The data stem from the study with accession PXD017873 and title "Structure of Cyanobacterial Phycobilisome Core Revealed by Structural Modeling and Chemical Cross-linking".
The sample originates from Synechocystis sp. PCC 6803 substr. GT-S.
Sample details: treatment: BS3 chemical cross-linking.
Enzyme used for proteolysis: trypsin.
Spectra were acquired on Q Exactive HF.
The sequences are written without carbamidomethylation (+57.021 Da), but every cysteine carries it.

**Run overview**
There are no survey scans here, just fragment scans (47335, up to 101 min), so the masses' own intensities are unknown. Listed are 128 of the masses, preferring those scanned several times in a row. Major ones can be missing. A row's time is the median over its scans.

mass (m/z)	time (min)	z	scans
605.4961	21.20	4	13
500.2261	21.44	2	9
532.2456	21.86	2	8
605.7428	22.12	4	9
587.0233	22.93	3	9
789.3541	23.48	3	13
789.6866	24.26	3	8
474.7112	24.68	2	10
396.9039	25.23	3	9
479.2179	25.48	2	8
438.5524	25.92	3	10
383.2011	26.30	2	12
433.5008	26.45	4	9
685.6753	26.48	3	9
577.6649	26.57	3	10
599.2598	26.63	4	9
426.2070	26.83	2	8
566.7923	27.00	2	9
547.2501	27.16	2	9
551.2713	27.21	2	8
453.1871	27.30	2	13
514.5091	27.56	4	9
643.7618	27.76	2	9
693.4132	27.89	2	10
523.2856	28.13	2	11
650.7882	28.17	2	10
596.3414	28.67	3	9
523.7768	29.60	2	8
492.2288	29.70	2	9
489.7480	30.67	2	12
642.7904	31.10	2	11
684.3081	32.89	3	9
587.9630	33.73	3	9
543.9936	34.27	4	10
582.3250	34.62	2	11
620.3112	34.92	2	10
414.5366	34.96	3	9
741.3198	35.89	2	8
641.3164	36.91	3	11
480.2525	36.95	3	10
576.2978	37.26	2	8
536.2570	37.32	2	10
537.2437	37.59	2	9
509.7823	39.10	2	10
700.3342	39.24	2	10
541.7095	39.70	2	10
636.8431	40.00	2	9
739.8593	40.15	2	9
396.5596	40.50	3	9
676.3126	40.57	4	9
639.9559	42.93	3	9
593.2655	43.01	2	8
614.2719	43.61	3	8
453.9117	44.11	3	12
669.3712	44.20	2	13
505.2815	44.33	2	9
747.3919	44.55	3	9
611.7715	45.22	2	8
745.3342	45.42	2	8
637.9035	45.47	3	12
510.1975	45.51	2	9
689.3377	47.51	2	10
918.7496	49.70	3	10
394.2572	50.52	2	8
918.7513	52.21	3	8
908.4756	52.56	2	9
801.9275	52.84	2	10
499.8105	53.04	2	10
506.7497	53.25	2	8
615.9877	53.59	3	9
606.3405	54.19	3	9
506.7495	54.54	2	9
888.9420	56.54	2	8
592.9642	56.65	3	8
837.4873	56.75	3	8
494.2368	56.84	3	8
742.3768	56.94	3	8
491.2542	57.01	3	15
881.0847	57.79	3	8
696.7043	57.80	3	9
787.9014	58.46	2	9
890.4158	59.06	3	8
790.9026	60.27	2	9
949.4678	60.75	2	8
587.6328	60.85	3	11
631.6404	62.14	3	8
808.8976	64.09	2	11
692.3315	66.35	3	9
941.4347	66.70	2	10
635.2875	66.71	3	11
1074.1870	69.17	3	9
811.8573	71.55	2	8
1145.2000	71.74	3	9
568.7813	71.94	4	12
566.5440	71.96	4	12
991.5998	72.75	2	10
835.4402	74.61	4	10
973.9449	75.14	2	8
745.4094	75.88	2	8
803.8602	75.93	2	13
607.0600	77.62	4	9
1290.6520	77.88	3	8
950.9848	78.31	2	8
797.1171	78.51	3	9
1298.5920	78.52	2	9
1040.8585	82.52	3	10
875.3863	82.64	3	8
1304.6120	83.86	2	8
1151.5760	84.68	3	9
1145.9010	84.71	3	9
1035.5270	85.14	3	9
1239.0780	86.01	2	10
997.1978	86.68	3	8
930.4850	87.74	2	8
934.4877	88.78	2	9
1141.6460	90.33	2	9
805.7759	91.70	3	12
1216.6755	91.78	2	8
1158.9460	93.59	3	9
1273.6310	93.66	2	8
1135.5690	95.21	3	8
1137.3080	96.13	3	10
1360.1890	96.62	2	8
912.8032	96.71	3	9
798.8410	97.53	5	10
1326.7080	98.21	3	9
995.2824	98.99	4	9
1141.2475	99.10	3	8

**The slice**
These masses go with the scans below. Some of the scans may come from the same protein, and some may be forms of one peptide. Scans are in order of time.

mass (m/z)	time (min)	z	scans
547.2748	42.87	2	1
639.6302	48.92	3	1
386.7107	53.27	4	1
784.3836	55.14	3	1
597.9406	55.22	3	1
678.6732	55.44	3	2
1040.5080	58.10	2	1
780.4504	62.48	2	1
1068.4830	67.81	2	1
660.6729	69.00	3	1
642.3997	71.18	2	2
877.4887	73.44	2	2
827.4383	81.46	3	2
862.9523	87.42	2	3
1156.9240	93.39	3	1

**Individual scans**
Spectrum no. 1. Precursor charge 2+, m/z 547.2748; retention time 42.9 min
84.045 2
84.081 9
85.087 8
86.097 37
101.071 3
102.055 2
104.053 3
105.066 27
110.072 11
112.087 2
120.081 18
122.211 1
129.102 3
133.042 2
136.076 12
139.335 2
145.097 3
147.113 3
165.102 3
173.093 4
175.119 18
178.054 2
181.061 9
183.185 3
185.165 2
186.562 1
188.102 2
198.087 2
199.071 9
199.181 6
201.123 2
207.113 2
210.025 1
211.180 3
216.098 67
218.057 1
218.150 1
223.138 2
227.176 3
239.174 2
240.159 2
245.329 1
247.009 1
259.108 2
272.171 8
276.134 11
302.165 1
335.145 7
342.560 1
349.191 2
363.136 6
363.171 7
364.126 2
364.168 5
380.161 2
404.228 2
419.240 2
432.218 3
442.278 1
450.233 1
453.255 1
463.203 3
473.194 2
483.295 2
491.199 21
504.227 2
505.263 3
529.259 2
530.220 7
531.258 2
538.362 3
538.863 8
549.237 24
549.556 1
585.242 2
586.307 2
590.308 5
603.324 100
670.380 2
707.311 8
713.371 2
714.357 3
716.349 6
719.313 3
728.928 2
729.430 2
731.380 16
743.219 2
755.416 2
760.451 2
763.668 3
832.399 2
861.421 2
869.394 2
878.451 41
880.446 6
Ions assigned:
* 175.12 = y1 +R
* 272.17 = y2 +P
* 419.24 = y3 +F
* 603.32 = y5 +PS
* 302.17 = y5++
* 731.38 = y6 +Q
* 878.45 = y7 +F
* 216.10 = b2 +SQ
* 713.37 = y6-H2O
* 714.36 = y6-NH3
* 861.42 = y7-NH3
* 198.09 = b2-H2O
* 199.07 = b2-NH3
* 188.10 = a2
* 276.13 = int(QF)
* 84.05 = imm. Q-NH3
* 101.07 = imm. Q
* 112.09 = imm. R-NH3
* 120.08 = imm. F
First choice: SQFQPSFPR
Est. probability: 99%
Competing matches: none found
From: Slr7012 protein (slr7012, Q6ZEI6)

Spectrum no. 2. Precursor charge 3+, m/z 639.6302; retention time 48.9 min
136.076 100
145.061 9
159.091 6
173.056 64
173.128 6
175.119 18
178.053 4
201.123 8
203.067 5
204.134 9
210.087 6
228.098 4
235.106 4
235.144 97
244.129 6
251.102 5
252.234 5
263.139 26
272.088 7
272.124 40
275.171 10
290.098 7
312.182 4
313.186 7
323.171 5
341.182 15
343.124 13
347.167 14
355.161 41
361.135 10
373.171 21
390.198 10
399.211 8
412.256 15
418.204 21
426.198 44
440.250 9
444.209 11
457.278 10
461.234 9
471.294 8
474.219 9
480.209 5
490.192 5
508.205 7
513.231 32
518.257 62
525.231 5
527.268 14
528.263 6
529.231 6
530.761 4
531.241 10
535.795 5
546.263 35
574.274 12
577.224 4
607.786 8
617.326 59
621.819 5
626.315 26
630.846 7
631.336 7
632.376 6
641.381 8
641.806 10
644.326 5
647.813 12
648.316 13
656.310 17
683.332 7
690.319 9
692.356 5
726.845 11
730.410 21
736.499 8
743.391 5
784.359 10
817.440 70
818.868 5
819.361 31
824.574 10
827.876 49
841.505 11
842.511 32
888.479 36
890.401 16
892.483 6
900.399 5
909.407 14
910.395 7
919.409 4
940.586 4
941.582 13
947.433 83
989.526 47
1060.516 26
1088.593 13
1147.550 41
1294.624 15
Ions assigned:
* 175.12 = y1 +R
* 399.21 = y3 +SH
* 527.27 = y4 +Q
* 656.31 = y5 +E
* 947.43 = y8 +GAY
* 474.22 = y8++
* 1060.52 = y9 +L
* 530.76 = y9++
* 1147.55 = y10 +S
* 574.27 = y10++
* 1294.62 = y11 +F
* 647.81 = y11++
* 683.33 = y12++ +A
* 726.85 = y13++ +S
* 784.36 = y14++ +D
* 827.88 = y15++ +S
* 909.41 = y16++ +Y
* 263.14 = b2 +VY
* 818.87 = y15-H2O++
* 900.40 = y16-H2O++
* 235.14 = a2
* 272.09 = int(SDS-H2O)
* 290.10 = int(SDS)
* 361.14 = int(SDSA)
* 508.21 = int(YEQS)
* 136.08 = imm. Y
* 648.32 = y11++ isotope
First choice: VYSDSAFSLGAYEQSHR
Est. probability: 99%
Competing matches: none found
From: Slr7012 protein (slr7012, Q6ZEI6)

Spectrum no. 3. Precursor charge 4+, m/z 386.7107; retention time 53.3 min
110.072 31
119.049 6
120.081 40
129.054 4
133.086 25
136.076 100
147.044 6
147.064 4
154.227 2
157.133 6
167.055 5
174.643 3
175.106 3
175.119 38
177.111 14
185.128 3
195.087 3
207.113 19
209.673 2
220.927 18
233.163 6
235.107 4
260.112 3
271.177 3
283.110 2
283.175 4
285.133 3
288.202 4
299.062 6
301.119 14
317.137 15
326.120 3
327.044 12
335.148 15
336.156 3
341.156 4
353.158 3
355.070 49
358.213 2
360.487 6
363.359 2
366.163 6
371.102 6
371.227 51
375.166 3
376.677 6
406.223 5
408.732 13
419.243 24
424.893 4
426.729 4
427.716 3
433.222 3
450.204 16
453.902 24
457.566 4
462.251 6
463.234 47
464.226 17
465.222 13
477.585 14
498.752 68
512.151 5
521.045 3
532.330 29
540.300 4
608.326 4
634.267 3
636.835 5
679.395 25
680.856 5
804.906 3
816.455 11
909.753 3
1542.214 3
Ions assigned:
* 175.12 = y1 +R
* 288.20 = y2 +L
* 419.24 = y3 +M
* 532.33 = y4 +L
* 679.40 = y5 +F
* 816.46 = y6 +H
* 408.73 = y6++
* 608.33 = y9++ +HYV
* 636.84 = y10++ +G
* 424.89 = y10+++
* 453.90 = y11+++ +S
* 477.59 = y12+++ +A
* 185.13 = b2 +LA
* 433.22 = b8++
* 271.18 = y2-NH3
* 157.13 = a2
* 195.09 = int(GH)
* 285.13 = int(HF)
* 353.16 = int(ASGH)
* 358.21 = int(LML)
* 110.07 = imm. H
* 120.08 = imm. F
* 136.08 = imm. Y
First choice: LASGHYVHFLMLR
Est. probability: 99%
Competing matches: none found
From: Slr7012 protein (slr7012, Q6ZEI6)

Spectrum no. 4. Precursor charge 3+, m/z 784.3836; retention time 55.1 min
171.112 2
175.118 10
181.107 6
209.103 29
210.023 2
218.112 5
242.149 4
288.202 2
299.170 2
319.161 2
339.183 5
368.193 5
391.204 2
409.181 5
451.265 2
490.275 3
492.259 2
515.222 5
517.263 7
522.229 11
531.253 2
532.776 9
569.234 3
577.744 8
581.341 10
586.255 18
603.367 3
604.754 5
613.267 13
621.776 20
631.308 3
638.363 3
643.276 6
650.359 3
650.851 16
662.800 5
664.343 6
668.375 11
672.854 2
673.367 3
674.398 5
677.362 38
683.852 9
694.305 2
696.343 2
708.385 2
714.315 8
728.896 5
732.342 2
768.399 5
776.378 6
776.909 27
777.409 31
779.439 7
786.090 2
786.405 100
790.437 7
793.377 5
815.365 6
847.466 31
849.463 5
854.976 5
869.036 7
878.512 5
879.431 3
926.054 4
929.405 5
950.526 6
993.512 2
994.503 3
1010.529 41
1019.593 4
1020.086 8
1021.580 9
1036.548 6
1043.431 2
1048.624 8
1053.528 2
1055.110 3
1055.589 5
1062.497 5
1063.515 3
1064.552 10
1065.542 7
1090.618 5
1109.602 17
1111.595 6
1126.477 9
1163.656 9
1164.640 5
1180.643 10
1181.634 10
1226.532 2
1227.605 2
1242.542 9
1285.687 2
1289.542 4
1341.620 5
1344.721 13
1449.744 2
Ions assigned:
* 175.12 = y1 +R
* 451.27 = y3 +LY
* 677.36 = y5 +PE
* 339.18 = y5++
* 790.44 = y6 +L
* 847.47 = y7 +G
* 1010.53 = y8 +Y
* 1109.60 = y9 +V
* 1180.64 = y10 +A
* 515.22 = b4
* 643.28 = b5 +Q
* 714.32 = b6 +A
* 815.37 = b7 +T
* 929.41 = b8 +N
* 522.23 = b9++ +N
* 586.26 = b10++ +Q
* 1242.54 = b11 +A
* 621.78 = b11++
* 1341.62 = b12 +V
* 993.51 = y8-NH3
* 577.74 = b10-NH3++
* 613.27 = b11-NH3++
* 662.80 = b12-NH3++
* 299.17 = int(QAV)
First choice: DRQDQATNNQAVYGLPELYR
Est. probability: 99%
Competing matches: none found
From: N-acetyl-gamma-glutamyl-phosphate reductase (argC, P54899)

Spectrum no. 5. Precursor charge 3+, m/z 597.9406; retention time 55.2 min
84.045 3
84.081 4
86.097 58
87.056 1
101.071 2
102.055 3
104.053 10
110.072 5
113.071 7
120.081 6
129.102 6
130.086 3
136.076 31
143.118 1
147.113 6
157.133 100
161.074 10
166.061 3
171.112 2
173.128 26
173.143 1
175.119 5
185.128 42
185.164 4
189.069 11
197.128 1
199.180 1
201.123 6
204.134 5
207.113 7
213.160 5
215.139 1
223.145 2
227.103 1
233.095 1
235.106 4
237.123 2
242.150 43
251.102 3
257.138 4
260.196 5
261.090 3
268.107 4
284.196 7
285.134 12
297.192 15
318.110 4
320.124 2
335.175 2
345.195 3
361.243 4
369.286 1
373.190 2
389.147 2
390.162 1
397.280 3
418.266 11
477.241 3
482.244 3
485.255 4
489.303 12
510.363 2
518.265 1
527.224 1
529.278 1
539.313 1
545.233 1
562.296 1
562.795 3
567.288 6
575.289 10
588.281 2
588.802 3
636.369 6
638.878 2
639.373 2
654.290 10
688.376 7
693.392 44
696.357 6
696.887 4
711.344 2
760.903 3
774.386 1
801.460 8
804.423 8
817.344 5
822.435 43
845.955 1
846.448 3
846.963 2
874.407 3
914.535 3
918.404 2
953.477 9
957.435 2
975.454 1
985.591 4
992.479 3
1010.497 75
Ions assigned:
* 147.11 = y1 +K
* 204.13 = y2 +G
* 335.18 = y3 +M
* 482.24 = y4 +F
* 654.29 = y6 +GD
* 817.34 = y7 +Y
* 918.40 = y8 +T
* 201.12 = b2 +TV
* 485.26 = b4 +FH
* 711.34 = b6 +PE
* 874.41 = b7 +Y
* 975.45 = b8 +T
* 129.10 = y1-H2O
* 130.09 = y1-NH3
* 957.44 = b8-H2O
* 173.13 = a2
* 84.05 = imm. E-H2O
* 84.08 = imm. K-NH3
* 102.06 = imm. E
* 104.05 = imm. M
* 110.07 = imm. H
* 120.08 = imm. F
* 136.08 = imm. Y
First choice: TVFHPEYTYGDFMGK
Est. probability: 99%
Competing matches: none found
From: LlaI.2 protein (llaI.2, P72665)

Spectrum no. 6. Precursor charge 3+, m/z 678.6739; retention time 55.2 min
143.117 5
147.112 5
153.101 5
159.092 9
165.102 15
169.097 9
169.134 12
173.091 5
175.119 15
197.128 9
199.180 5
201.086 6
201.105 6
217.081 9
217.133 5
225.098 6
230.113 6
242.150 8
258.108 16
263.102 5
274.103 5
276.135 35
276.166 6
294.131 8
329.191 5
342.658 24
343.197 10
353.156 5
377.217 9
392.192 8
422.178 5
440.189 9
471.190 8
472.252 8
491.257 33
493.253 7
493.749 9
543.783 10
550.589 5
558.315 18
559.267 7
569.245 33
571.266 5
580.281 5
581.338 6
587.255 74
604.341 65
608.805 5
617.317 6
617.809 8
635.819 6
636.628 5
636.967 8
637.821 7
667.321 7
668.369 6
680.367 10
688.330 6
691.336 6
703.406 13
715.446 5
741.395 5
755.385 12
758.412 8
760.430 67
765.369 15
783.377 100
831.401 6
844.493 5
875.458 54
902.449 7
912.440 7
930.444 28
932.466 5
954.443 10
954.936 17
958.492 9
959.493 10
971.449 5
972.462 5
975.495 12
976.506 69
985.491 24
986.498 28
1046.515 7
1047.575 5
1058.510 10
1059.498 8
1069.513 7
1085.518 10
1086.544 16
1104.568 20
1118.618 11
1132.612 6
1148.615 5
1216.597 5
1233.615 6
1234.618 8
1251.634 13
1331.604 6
Ions assigned:
* 175.12 = y1 +R
* 276.17 = y2 +T
* 377.22 = y3 +T
* 491.26 = y4 +N
* 604.34 = y5 +L
* 703.41 = y6 +V
* 760.43 = y7 +G
* 875.46 = y8 +D
* 976.51 = y9 +T
* 1104.57 = y10 +Q
* 1251.63 = y11 +F
* 225.10 = b2 +HS
* 353.16 = b3 +Q
* 440.19 = b4 +S
* 587.26 = b5 +F
* 294.13 = b5++
* 342.66 = b6++ +P
* 783.38 = b7 +V
* 392.19 = b7++
* 930.44 = b8 +F
* 1058.51 = b9 +Q
* 580.28 = b10++ +T
* 1331.60 = b12 +DG
* 958.49 = y9-H2O
* 1086.54 = y10-H2O
* 543.78 = y10-H2O++
* 1233.62 = y11-H2O
* 1234.62 = y11-NH3
* 617.32 = y11-H2O++
* 617.81 = y11-NH3++
* 422.18 = b4-H2O
* 569.25 = b5-H2O
* 765.37 = b7-H2O
* 912.44 = b8-H2O
* 755.39 = a7
* 902.45 = a8
* 169.13 = int(PV-CO)
* 197.13 = int(PV)
* 217.08 = int(TD)
* 230.11 = int(QT)
* 274.10 = int(TDG)
* 276.14 = int(FQ)
* 472.25 = int(PVFQ)
* 688.33 = int(PVFQTD)
* 959.49 = y9-H2O isotope
First choice: HSQSFPVFQTDGVLNTTR
Est. probability: 99%
Competing matches: none found
From: Slr7012 protein (slr7012, Q6ZEI6)

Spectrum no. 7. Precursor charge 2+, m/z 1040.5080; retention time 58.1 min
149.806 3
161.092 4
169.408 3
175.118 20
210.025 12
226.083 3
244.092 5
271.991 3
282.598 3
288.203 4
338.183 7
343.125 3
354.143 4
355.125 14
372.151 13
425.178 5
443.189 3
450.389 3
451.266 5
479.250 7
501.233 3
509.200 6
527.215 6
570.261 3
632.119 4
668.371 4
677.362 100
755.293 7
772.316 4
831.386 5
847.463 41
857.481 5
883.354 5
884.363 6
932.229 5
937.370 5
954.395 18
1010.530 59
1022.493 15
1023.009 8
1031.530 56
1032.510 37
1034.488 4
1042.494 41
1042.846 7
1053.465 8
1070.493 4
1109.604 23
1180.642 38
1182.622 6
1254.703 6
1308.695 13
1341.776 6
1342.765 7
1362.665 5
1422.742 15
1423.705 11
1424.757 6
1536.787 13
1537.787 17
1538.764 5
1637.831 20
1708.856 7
Against scan 4, the neutral mass is about 271.13 Da lighter. The peaks in common include scan 4's y1, y3, y5, y7, y8, y9 and y10. Shifted by that mass: scan 4's b4 to 244.09 (b2 here), b5 to 372.15 (b3 here), b6 to 443.19 (b4 here), b12 to 1070.49 (b10 here).
Ions assigned:
* 175.12 = y1 +R
* 338.18 = y2 +Y
* 451.27 = y3 +L
* 677.36 = y5 +PE
* 847.46 = y7 +GL
* 1010.53 = y8 +Y
* 1109.60 = y9 +V
* 1180.64 = y10 +A
* 1308.70 = y11 +Q
* 1422.74 = y12 +N
* 1536.79 = y13 +N
* 1637.83 = y14 +T
* 1708.86 = y15 +A
* 244.09 = b2 +QD
* 372.15 = b3 +Q
* 443.19 = b4 +A
* 772.32 = b7 +TNN
* 1070.49 = b10 +QAV
* 226.08 = b2-H2O
* 354.14 = b3-H2O
* 355.13 = b3-NH3
* 425.18 = b4-H2O
* 527.22 = b5-NH3
* 755.29 = b7-NH3
* 883.35 = b8-NH3
* 954.40 = b9-NH3
* 1053.47 = b10-NH3
* 1042.49 = a10
* 1537.79 = y13 isotope
First choice: QDQATNNQAVYGLPELYR
Est. probability: 99%
Competing matches: none found
From: N-acetyl-gamma-glutamyl-phosphate reductase (argC, P54899)

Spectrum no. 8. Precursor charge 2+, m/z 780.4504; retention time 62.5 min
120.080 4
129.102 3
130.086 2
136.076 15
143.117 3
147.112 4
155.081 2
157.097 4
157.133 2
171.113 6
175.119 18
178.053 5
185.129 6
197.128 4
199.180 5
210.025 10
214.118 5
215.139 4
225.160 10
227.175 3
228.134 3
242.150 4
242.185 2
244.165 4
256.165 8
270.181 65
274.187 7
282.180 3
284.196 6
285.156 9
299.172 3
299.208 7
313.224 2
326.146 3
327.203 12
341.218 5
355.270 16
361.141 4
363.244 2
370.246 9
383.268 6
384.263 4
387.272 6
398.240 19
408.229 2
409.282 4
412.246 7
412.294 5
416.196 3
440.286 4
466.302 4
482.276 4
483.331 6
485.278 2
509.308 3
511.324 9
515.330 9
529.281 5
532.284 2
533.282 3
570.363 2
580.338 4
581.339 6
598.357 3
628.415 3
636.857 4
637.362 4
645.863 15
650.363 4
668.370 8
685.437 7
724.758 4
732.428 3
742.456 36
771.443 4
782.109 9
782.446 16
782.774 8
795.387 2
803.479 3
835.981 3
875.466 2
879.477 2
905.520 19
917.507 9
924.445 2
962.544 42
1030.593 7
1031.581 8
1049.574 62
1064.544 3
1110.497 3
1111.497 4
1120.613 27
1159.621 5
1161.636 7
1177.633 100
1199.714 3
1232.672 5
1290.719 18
Ions assigned:
* 175.12 = y1 +R
* 274.19 = y2 +V
* 387.27 = y3 +L
* 515.33 = y4 +Q
* 628.42 = y5 +I
* 685.44 = y6 +G
* 742.46 = y7 +G
* 905.52 = y8 +Y
* 962.54 = y9 +G
* 1049.57 = y10 +S
* 1120.61 = y11 +A
* 1177.63 = y12 +G
* 1290.72 = y13 +I
* 645.86 = y13++
* 157.10 = b2 +VG
* 270.18 = b3 +I
* 383.27 = b4 +I
* 440.29 = b5 +G
* 511.32 = b6 +A
* 598.36 = b7 +S
* 875.47 = b10 +GYG
* 370.25 = y3-NH3
* 1159.62 = y12-H2O
* 636.86 = y13-H2O++
* 637.36 = b8-H2O
* 129.10 = a2
* 242.19 = a3
* 355.27 = a4
* 412.29 = a5
* 483.33 = a6
* 570.36 = a7
* 771.44 = parent-H2O++
* 143.12 = int(GI-CO)
* 171.11 = int(GI)
* 199.18 = int(II-CO)
* 227.18 = int(II)
* 228.13 = int(GGI)
* 242.15 = int(IQ)
* 284.20 = int(GII)
* 299.17 = int(GIQ)
* 341.22 = int(QLV)
* 136.08 = imm. Y
First choice: VGIIGASGYGGIQLVR
Est. probability: 99%
Competing matches: none found
From: N-acetyl-gamma-glutamyl-phosphate reductase (argC, P54899)

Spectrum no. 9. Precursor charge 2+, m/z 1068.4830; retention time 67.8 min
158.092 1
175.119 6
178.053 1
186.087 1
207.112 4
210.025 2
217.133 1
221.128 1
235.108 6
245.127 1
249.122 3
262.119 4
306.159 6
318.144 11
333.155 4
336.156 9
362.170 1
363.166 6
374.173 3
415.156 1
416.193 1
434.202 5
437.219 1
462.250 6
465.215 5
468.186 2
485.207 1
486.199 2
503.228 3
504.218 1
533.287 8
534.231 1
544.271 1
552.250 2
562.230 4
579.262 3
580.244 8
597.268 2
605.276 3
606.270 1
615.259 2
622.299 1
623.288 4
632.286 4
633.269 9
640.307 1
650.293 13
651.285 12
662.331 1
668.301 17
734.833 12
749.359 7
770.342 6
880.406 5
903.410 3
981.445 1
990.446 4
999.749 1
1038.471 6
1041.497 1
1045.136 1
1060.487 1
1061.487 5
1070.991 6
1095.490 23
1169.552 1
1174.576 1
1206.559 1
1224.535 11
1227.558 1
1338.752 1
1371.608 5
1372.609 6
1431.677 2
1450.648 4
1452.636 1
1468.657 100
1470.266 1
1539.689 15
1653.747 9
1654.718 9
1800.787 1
Ions assigned:
* 175.12 = y1 +R
* 306.16 = y2 +M
* 462.25 = y4 +GV
* 533.29 = y5 +A
* 662.33 = y6 +E
* 749.36 = y7 +S
* 880.41 = y8 +M
* 981.45 = y9 +T
* 1038.47 = y10 +G
* 1095.49 = y11 +G
* 1224.54 = y12 +E
* 1371.61 = y13 +F
* 1468.66 = y14 +P
* 734.83 = y14++
* 1539.69 = y15 +A
* 770.34 = y15++
* 1653.75 = y16 +N
* 1800.79 = y17 +F
* 235.11 = b2 +SF
* 336.16 = b3 +T
* 597.27 = b5 +FN
* 668.30 = b6 +A
* 158.09 = y1-NH3
* 1450.65 = y14-H2O
* 318.14 = b3-H2O
* 465.22 = b4-H2O
* 579.26 = b5-H2O
* 580.24 = b5-NH3
* 650.29 = b6-H2O
* 651.29 = b6-NH3
* 207.11 = a2
* 640.31 = a6
* 186.09 = int(NA)
* 217.13 = int(PF-CO)
* 221.13 = int(FT-CO)
* 245.13 = int(PF)
* 249.12 = int(FT)
* 262.12 = int(FN)
* 333.16 = int(FNA)
* 363.17 = int(TFN)
* 374.17 = int(PFE)
* 434.20 = int(TFNA)
* 1372.61 = y13 isotope
First choice: SFTFNAPFEGGTMSEAGVMR
Est. probability: 99%
Competing matches: none found
From: Slr7012 protein (slr7012, Q6ZEI6)

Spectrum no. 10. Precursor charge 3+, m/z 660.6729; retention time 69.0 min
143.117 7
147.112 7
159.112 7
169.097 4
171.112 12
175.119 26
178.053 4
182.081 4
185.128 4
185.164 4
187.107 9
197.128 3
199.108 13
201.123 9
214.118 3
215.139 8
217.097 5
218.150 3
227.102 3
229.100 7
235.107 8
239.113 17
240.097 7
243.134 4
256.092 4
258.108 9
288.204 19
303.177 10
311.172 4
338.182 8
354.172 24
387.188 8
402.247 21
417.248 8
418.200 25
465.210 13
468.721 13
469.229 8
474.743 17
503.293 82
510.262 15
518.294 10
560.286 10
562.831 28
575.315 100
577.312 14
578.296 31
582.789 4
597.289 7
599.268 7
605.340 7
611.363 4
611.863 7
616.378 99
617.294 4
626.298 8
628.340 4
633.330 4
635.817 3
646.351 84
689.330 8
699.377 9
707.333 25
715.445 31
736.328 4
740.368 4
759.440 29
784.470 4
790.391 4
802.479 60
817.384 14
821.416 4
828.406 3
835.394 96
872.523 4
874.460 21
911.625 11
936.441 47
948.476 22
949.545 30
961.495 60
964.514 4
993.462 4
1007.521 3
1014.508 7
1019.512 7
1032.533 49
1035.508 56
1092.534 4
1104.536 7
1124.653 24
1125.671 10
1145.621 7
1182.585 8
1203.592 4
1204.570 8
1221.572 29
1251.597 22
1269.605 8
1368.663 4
Ions assigned:
* 175.12 = y1 +R
* 288.20 = y2 +L
* 417.25 = y3 +E
* 518.29 = y4 +T
* 575.32 = y5 +G
* 646.35 = y6 +A
* 759.44 = y7 +L
* 874.46 = y8 +D
* 961.50 = y9 +S
* 1032.53 = y10 +A
* 1145.62 = y11 +I
* 239.11 = b2 +HT
* 465.21 = b4 +PE
* 578.30 = b5 +I
* 707.33 = b6 +E
* 354.17 = b6++
* 835.39 = b7 +Q
* 418.20 = b7++
* 948.48 = b8 +I
* 474.74 = b8++
* 1019.51 = b9 +A
* 510.26 = b9++
* 1221.57 = b11 +SD
* 628.34 = y6-H2O
* 1014.51 = y10-H2O
* 560.29 = b5-H2O
* 689.33 = b6-H2O
* 817.38 = b7-H2O
* 171.11 = int(TP-CO)
* 185.13 = int(IA)
* 199.11 = int(TP)
* 215.14 = int(EI-CO)
* 227.10 = int(PE)
* 240.10 = int(EQ-H2O)
* 243.13 = int(EI)
* 258.11 = int(EQ)
* 387.19 = int(IASD)
* 469.23 = int(PEIE)
* 597.29 = int(PEIEQ)
First choice: HTPEIEQIASDLAGTELR
Est. probability: 99%
Competing matches: none found
From: N-acetyl-gamma-glutamyl-phosphate reductase (argC, P54899)

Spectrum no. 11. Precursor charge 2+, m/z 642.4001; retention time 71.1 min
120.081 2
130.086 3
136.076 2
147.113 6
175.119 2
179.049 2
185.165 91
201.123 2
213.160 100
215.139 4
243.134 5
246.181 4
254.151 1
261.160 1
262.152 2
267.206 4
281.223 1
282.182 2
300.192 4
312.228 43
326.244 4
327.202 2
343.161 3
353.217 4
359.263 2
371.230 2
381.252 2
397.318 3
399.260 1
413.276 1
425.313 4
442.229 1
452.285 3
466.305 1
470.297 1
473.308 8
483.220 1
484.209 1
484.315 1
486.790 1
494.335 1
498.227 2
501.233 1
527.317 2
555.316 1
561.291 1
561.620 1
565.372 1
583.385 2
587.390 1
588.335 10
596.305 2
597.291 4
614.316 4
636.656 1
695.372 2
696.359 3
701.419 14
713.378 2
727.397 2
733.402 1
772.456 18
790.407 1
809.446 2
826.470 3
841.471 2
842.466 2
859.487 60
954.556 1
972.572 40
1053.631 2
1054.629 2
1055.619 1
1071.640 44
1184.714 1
Ions assigned:
* 147.11 = y1 +K
* 246.18 = y2 +V
* 359.26 = y3 +L
* 473.31 = y4 +N
* 588.34 = y5 +D
* 701.42 = y6 +I
* 772.46 = y7 +A
* 859.49 = y8 +S
* 972.57 = y9 +L
* 486.79 = y9++
* 1071.64 = y10 +V
* 1184.71 = y11 +I
* 213.16 = b2 +VI
* 312.23 = b3 +V
* 425.31 = b4 +L
* 583.39 = b6 +SA
* 130.09 = y1-NH3
* 841.47 = y8-H2O
* 842.47 = y8-NH3
* 954.56 = y9-H2O
* 1053.63 = y10-H2O
* 527.32 = y10-H2O++
* 494.34 = b5-H2O
* 565.37 = b6-H2O
* 185.17 = a2
* 397.32 = a4
* 201.12 = int(LS)
* 282.18 = int(VLS-H2O)
* 300.19 = int(VLS)
* 326.24 = int(IVL)
* 327.20 = int(NLV)
* 343.16 = int(IDN)
* 371.23 = int(VLSA)
* 413.28 = int(IVLS)
* 442.23 = int(DNLV)
First choice: VIVLSAIDNLVK
Est. probability: 99%
Competing matches: none found
From: N-acetyl-gamma-glutamyl-phosphate reductase (argC, P54899)

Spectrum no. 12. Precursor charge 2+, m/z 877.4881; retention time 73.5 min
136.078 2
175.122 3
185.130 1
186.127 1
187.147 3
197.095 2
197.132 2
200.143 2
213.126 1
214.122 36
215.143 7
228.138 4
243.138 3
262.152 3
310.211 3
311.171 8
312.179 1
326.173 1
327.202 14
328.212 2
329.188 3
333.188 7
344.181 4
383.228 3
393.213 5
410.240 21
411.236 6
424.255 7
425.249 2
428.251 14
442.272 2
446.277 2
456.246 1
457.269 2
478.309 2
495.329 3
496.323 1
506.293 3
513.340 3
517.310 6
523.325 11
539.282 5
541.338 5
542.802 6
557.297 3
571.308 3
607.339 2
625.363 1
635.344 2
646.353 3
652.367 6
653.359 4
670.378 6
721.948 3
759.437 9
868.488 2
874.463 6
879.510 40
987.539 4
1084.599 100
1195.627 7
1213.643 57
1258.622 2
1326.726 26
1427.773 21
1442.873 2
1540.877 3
Ions assigned:
* 175.12 = y1 +R
* 262.15 = y2 +S
* 333.19 = y3 +A
* 446.28 = y4 +I
* 517.31 = y5 +A
* 646.35 = y6 +E
* 759.44 = y7 +L
* 874.46 = y8 +D
* 987.54 = y9 +I
* 1084.60 = y10 +P
* 542.80 = y10++
* 1213.64 = y11 +E
* 1326.73 = y12 +I
* 1427.77 = y13 +T
* 214.12 = b2 +VN
* 327.20 = b3 +L
* 428.25 = b4 +T
* 541.34 = b5 +I
* 670.38 = b6 +E
* 1195.63 = y11-H2O
* 197.10 = b2-NH3
* 410.24 = b4-H2O
* 523.33 = b5-H2O
* 652.37 = b6-H2O
* 186.13 = a2
* 513.34 = a5
* 868.49 = parent-H2O++
* 185.13 = int(AI)
* 326.17 = int(PID)
* 344.18 = int(TIE)
* 457.27 = int(LTIE)
First choice: VNLTIEPIDLEAIASR
Est. probability: 99%
Competing matches: none found
From: N-acetyl-gamma-glutamyl-phosphate reductase (argC, P54899)

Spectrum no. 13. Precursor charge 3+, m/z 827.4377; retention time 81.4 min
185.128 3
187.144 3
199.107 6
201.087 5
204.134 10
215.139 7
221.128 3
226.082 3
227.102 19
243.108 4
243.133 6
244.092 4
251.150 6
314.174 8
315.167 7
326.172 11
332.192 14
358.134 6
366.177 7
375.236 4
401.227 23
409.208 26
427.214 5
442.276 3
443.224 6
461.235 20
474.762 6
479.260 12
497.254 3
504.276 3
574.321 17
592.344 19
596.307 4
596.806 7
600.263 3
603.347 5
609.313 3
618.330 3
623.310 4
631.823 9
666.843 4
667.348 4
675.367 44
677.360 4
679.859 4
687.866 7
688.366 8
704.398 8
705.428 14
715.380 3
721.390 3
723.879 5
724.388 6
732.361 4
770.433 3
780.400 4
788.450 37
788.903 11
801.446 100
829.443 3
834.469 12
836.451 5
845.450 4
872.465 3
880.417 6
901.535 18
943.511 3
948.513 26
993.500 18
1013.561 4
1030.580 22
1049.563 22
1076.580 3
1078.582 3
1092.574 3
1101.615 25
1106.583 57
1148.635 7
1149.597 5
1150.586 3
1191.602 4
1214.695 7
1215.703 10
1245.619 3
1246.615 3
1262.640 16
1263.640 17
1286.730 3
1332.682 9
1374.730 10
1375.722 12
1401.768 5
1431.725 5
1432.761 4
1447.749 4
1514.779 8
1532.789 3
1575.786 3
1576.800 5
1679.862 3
Ions assigned:
* 375.24 = y3 +SLR
* 504.28 = y4 +E
* 603.35 = y5 +V
* 704.40 = y6 +T
* 801.45 = y7 +P
* 401.23 = y7++
* 948.51 = y8 +F
* 474.76 = y8++
* 1049.56 = y9 +T
* 1148.64 = y10 +V
* 1374.73 = y12 +PE
* 687.87 = y12++
* 880.42 = b8
* 993.50 = b9 +I
* 497.25 = b9++
* 1106.58 = b10 +L
* 1332.68 = b12 +PE
* 666.84 = b12++
* 1532.79 = b14 +VT
* 1679.86 = b15 +F
* 1514.78 = b14-H2O
* 1078.58 = a10
* 326.17 = int(PEV)
* 366.18 = int(LDH)
* 479.26 = int(LDHI)
* 667.35 = b12++ isotope
* 688.37 = y12++ isotope
* 1375.72 = y12 isotope
First choice: SAINELDHILPEVTFPTVESLR
Est. probability: 99%
Competing matches: none found
From: Slr7012 protein (slr7012, Q6ZEI6)

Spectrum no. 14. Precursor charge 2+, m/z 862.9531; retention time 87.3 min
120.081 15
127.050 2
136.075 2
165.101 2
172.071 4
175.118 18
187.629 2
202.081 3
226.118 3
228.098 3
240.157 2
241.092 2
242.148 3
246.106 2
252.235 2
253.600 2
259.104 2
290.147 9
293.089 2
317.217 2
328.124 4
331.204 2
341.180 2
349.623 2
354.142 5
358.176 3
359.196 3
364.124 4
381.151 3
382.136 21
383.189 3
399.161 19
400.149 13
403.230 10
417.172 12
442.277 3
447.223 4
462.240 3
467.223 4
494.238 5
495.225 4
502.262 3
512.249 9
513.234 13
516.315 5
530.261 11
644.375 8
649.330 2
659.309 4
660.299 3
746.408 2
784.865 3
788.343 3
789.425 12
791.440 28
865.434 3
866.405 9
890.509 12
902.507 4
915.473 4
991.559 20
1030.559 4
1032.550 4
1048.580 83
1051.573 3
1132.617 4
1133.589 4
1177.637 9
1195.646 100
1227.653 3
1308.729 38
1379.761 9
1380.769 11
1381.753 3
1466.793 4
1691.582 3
Ions assigned:
* 175.12 = y1 +R
* 290.15 = y2 +D
* 403.23 = y3 +L
* 516.32 = y4 +L
* 644.38 = y5 +Q
* 791.44 = y6 +F
* 890.51 = y7 +V
* 991.56 = y8 +T
* 1048.58 = y9 +G
* 1195.65 = y10 +F
* 1308.73 = y11 +I
* 1379.76 = y12 +A
* 1466.79 = y13 +S
* 172.07 = b2 +GN
* 259.10 = b3 +S
* 417.17 = b5 +SA
* 530.26 = b6 +I
* 1030.56 = y9-H2O
* 1177.64 = y10-H2O
* 241.09 = b3-H2O
* 328.12 = b4-H2O
* 399.16 = b5-H2O
* 400.15 = b5-NH3
* 512.25 = b6-H2O
* 513.23 = b6-NH3
* 659.31 = b7-H2O
* 660.30 = b7-NH3
* 502.26 = a6
* 202.08 = int(NS)
* 228.10 = int(SSA-H2O)
* 242.15 = int(QL)
* 246.11 = int(SSA)
* 120.08 = imm. F
* 1380.77 = y12 isotope
First choice: GNSSAIFGTVFQLLDR
Est. probability: 99%
Competing matches: none found
From: LlaI.2 protein (llaI.2, P72665)

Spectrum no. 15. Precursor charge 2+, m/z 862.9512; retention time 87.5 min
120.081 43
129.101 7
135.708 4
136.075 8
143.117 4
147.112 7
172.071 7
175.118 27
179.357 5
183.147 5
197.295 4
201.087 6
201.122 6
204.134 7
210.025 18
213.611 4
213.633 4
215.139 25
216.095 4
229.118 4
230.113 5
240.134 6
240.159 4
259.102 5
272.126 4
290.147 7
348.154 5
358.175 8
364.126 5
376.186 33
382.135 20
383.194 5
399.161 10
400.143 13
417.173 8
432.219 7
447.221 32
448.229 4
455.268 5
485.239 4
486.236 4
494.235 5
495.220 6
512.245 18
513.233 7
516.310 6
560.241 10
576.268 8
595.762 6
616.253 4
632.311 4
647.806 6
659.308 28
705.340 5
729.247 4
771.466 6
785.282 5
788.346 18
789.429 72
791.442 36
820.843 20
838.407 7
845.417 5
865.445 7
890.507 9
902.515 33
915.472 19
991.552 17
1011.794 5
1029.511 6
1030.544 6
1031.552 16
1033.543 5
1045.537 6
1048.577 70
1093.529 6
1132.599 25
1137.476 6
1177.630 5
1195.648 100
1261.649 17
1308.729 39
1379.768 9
The same precursor as scan 14 and at about the same time. The peaks in common include that scan's y4, y6, y7, y8, y9, y10, y11 and y12.
Ions assigned:
* 175.12 = y1 +R
* 290.15 = y2 +D
* 516.31 = y4 +LL
* 791.44 = y6 +FQ
* 890.51 = y7 +V
* 991.55 = y8 +T
* 1048.58 = y9 +G
* 1195.65 = y10 +F
* 1308.73 = y11 +I
* 1379.77 = y12 +A
* 172.07 = b2 +GN
* 259.10 = b3 +S
* 417.17 = b5 +SA
* 1031.55 = y9-NH3
* 1177.63 = y10-H2O
* 399.16 = b5-H2O
* 400.14 = b5-NH3
* 512.25 = b6-H2O
* 513.23 = b6-NH3
* 659.31 = b7-H2O
* 201.12 = int(TV)
* 229.12 = int(LD)
* 120.08 = imm. F
First choice: GNSSAIFGTVFQLLDR
Est. probability: 99%
Competing matches: none found
From: LlaI.2 protein (llaI.2, P72665)

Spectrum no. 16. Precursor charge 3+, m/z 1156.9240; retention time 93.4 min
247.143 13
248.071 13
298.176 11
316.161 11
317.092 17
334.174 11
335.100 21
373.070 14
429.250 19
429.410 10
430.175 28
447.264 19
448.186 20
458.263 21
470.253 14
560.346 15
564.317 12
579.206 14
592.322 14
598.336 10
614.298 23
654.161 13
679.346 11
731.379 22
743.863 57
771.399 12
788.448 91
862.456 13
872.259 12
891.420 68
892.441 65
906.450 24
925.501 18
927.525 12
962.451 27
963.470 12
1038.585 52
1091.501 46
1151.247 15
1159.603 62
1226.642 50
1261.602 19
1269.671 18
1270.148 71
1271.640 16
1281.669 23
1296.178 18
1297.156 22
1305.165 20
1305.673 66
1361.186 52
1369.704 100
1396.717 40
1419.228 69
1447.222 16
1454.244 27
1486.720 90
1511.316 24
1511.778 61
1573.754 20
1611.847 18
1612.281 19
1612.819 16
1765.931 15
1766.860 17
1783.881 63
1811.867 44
Ions assigned: -
First choice: no peptide assigned

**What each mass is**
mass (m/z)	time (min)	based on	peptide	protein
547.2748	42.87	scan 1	SQFQPSFPR	Slr7012 protein (Q6ZEI6)
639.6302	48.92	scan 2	VYSDSAFSLGAYEQSHR	Slr7012 protein (Q6ZEI6)
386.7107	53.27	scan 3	LASGHYVHFLMLR	Slr7012 protein (Q6ZEI6)
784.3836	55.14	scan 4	DRQDQATNNQAVYGLPELYR	argC
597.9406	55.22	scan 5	TVFHPEYTYGDFMGK	llaI.2
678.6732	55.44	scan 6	HSQSFPVFQTDGVLNTTR	Slr7012 protein (Q6ZEI6)
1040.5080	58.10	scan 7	QDQATNNQAVYGLPELYR	argC
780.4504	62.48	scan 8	VGIIGASGYGGIQLVR	argC
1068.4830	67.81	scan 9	SFTFNAPFEGGTMSEAGVMR	Slr7012 protein (Q6ZEI6)
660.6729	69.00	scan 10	HTPEIEQIASDLAGTELR	argC
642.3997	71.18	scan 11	VIVLSAIDNLVK	argC
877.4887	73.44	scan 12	VNLTIEPIDLEAIASR	argC
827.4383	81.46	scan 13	SAINELDHILPEVTFPTVESLR	Slr7012 protein (Q6ZEI6)
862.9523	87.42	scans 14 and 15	GNSSAIFGTVFQLLDR	llaI.2
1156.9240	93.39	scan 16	no label	-

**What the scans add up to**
- Scans 1, 2, 3, 6, 9 and 13: 6 peptides of Slr7012 protein (slr7012, Q6ZEI6). These scans cover residues 7-46 and 127-185 of its 329 residues.
- Scans 4, 7, 8, 10, 11 and 12: 6 peptides of N-acetyl-gamma-glutamyl-phosphate reductase (argC, P54899). These scans cover residues 8-23, 57-72, 121-140, 215-232 and 311-322 of its 351 residues.
- Scans 5, 14 and 15: 2 peptides of LlaI.2 protein (llaI.2, P72665). These scans cover residues 145-159 and 216-231 of its 462 residues.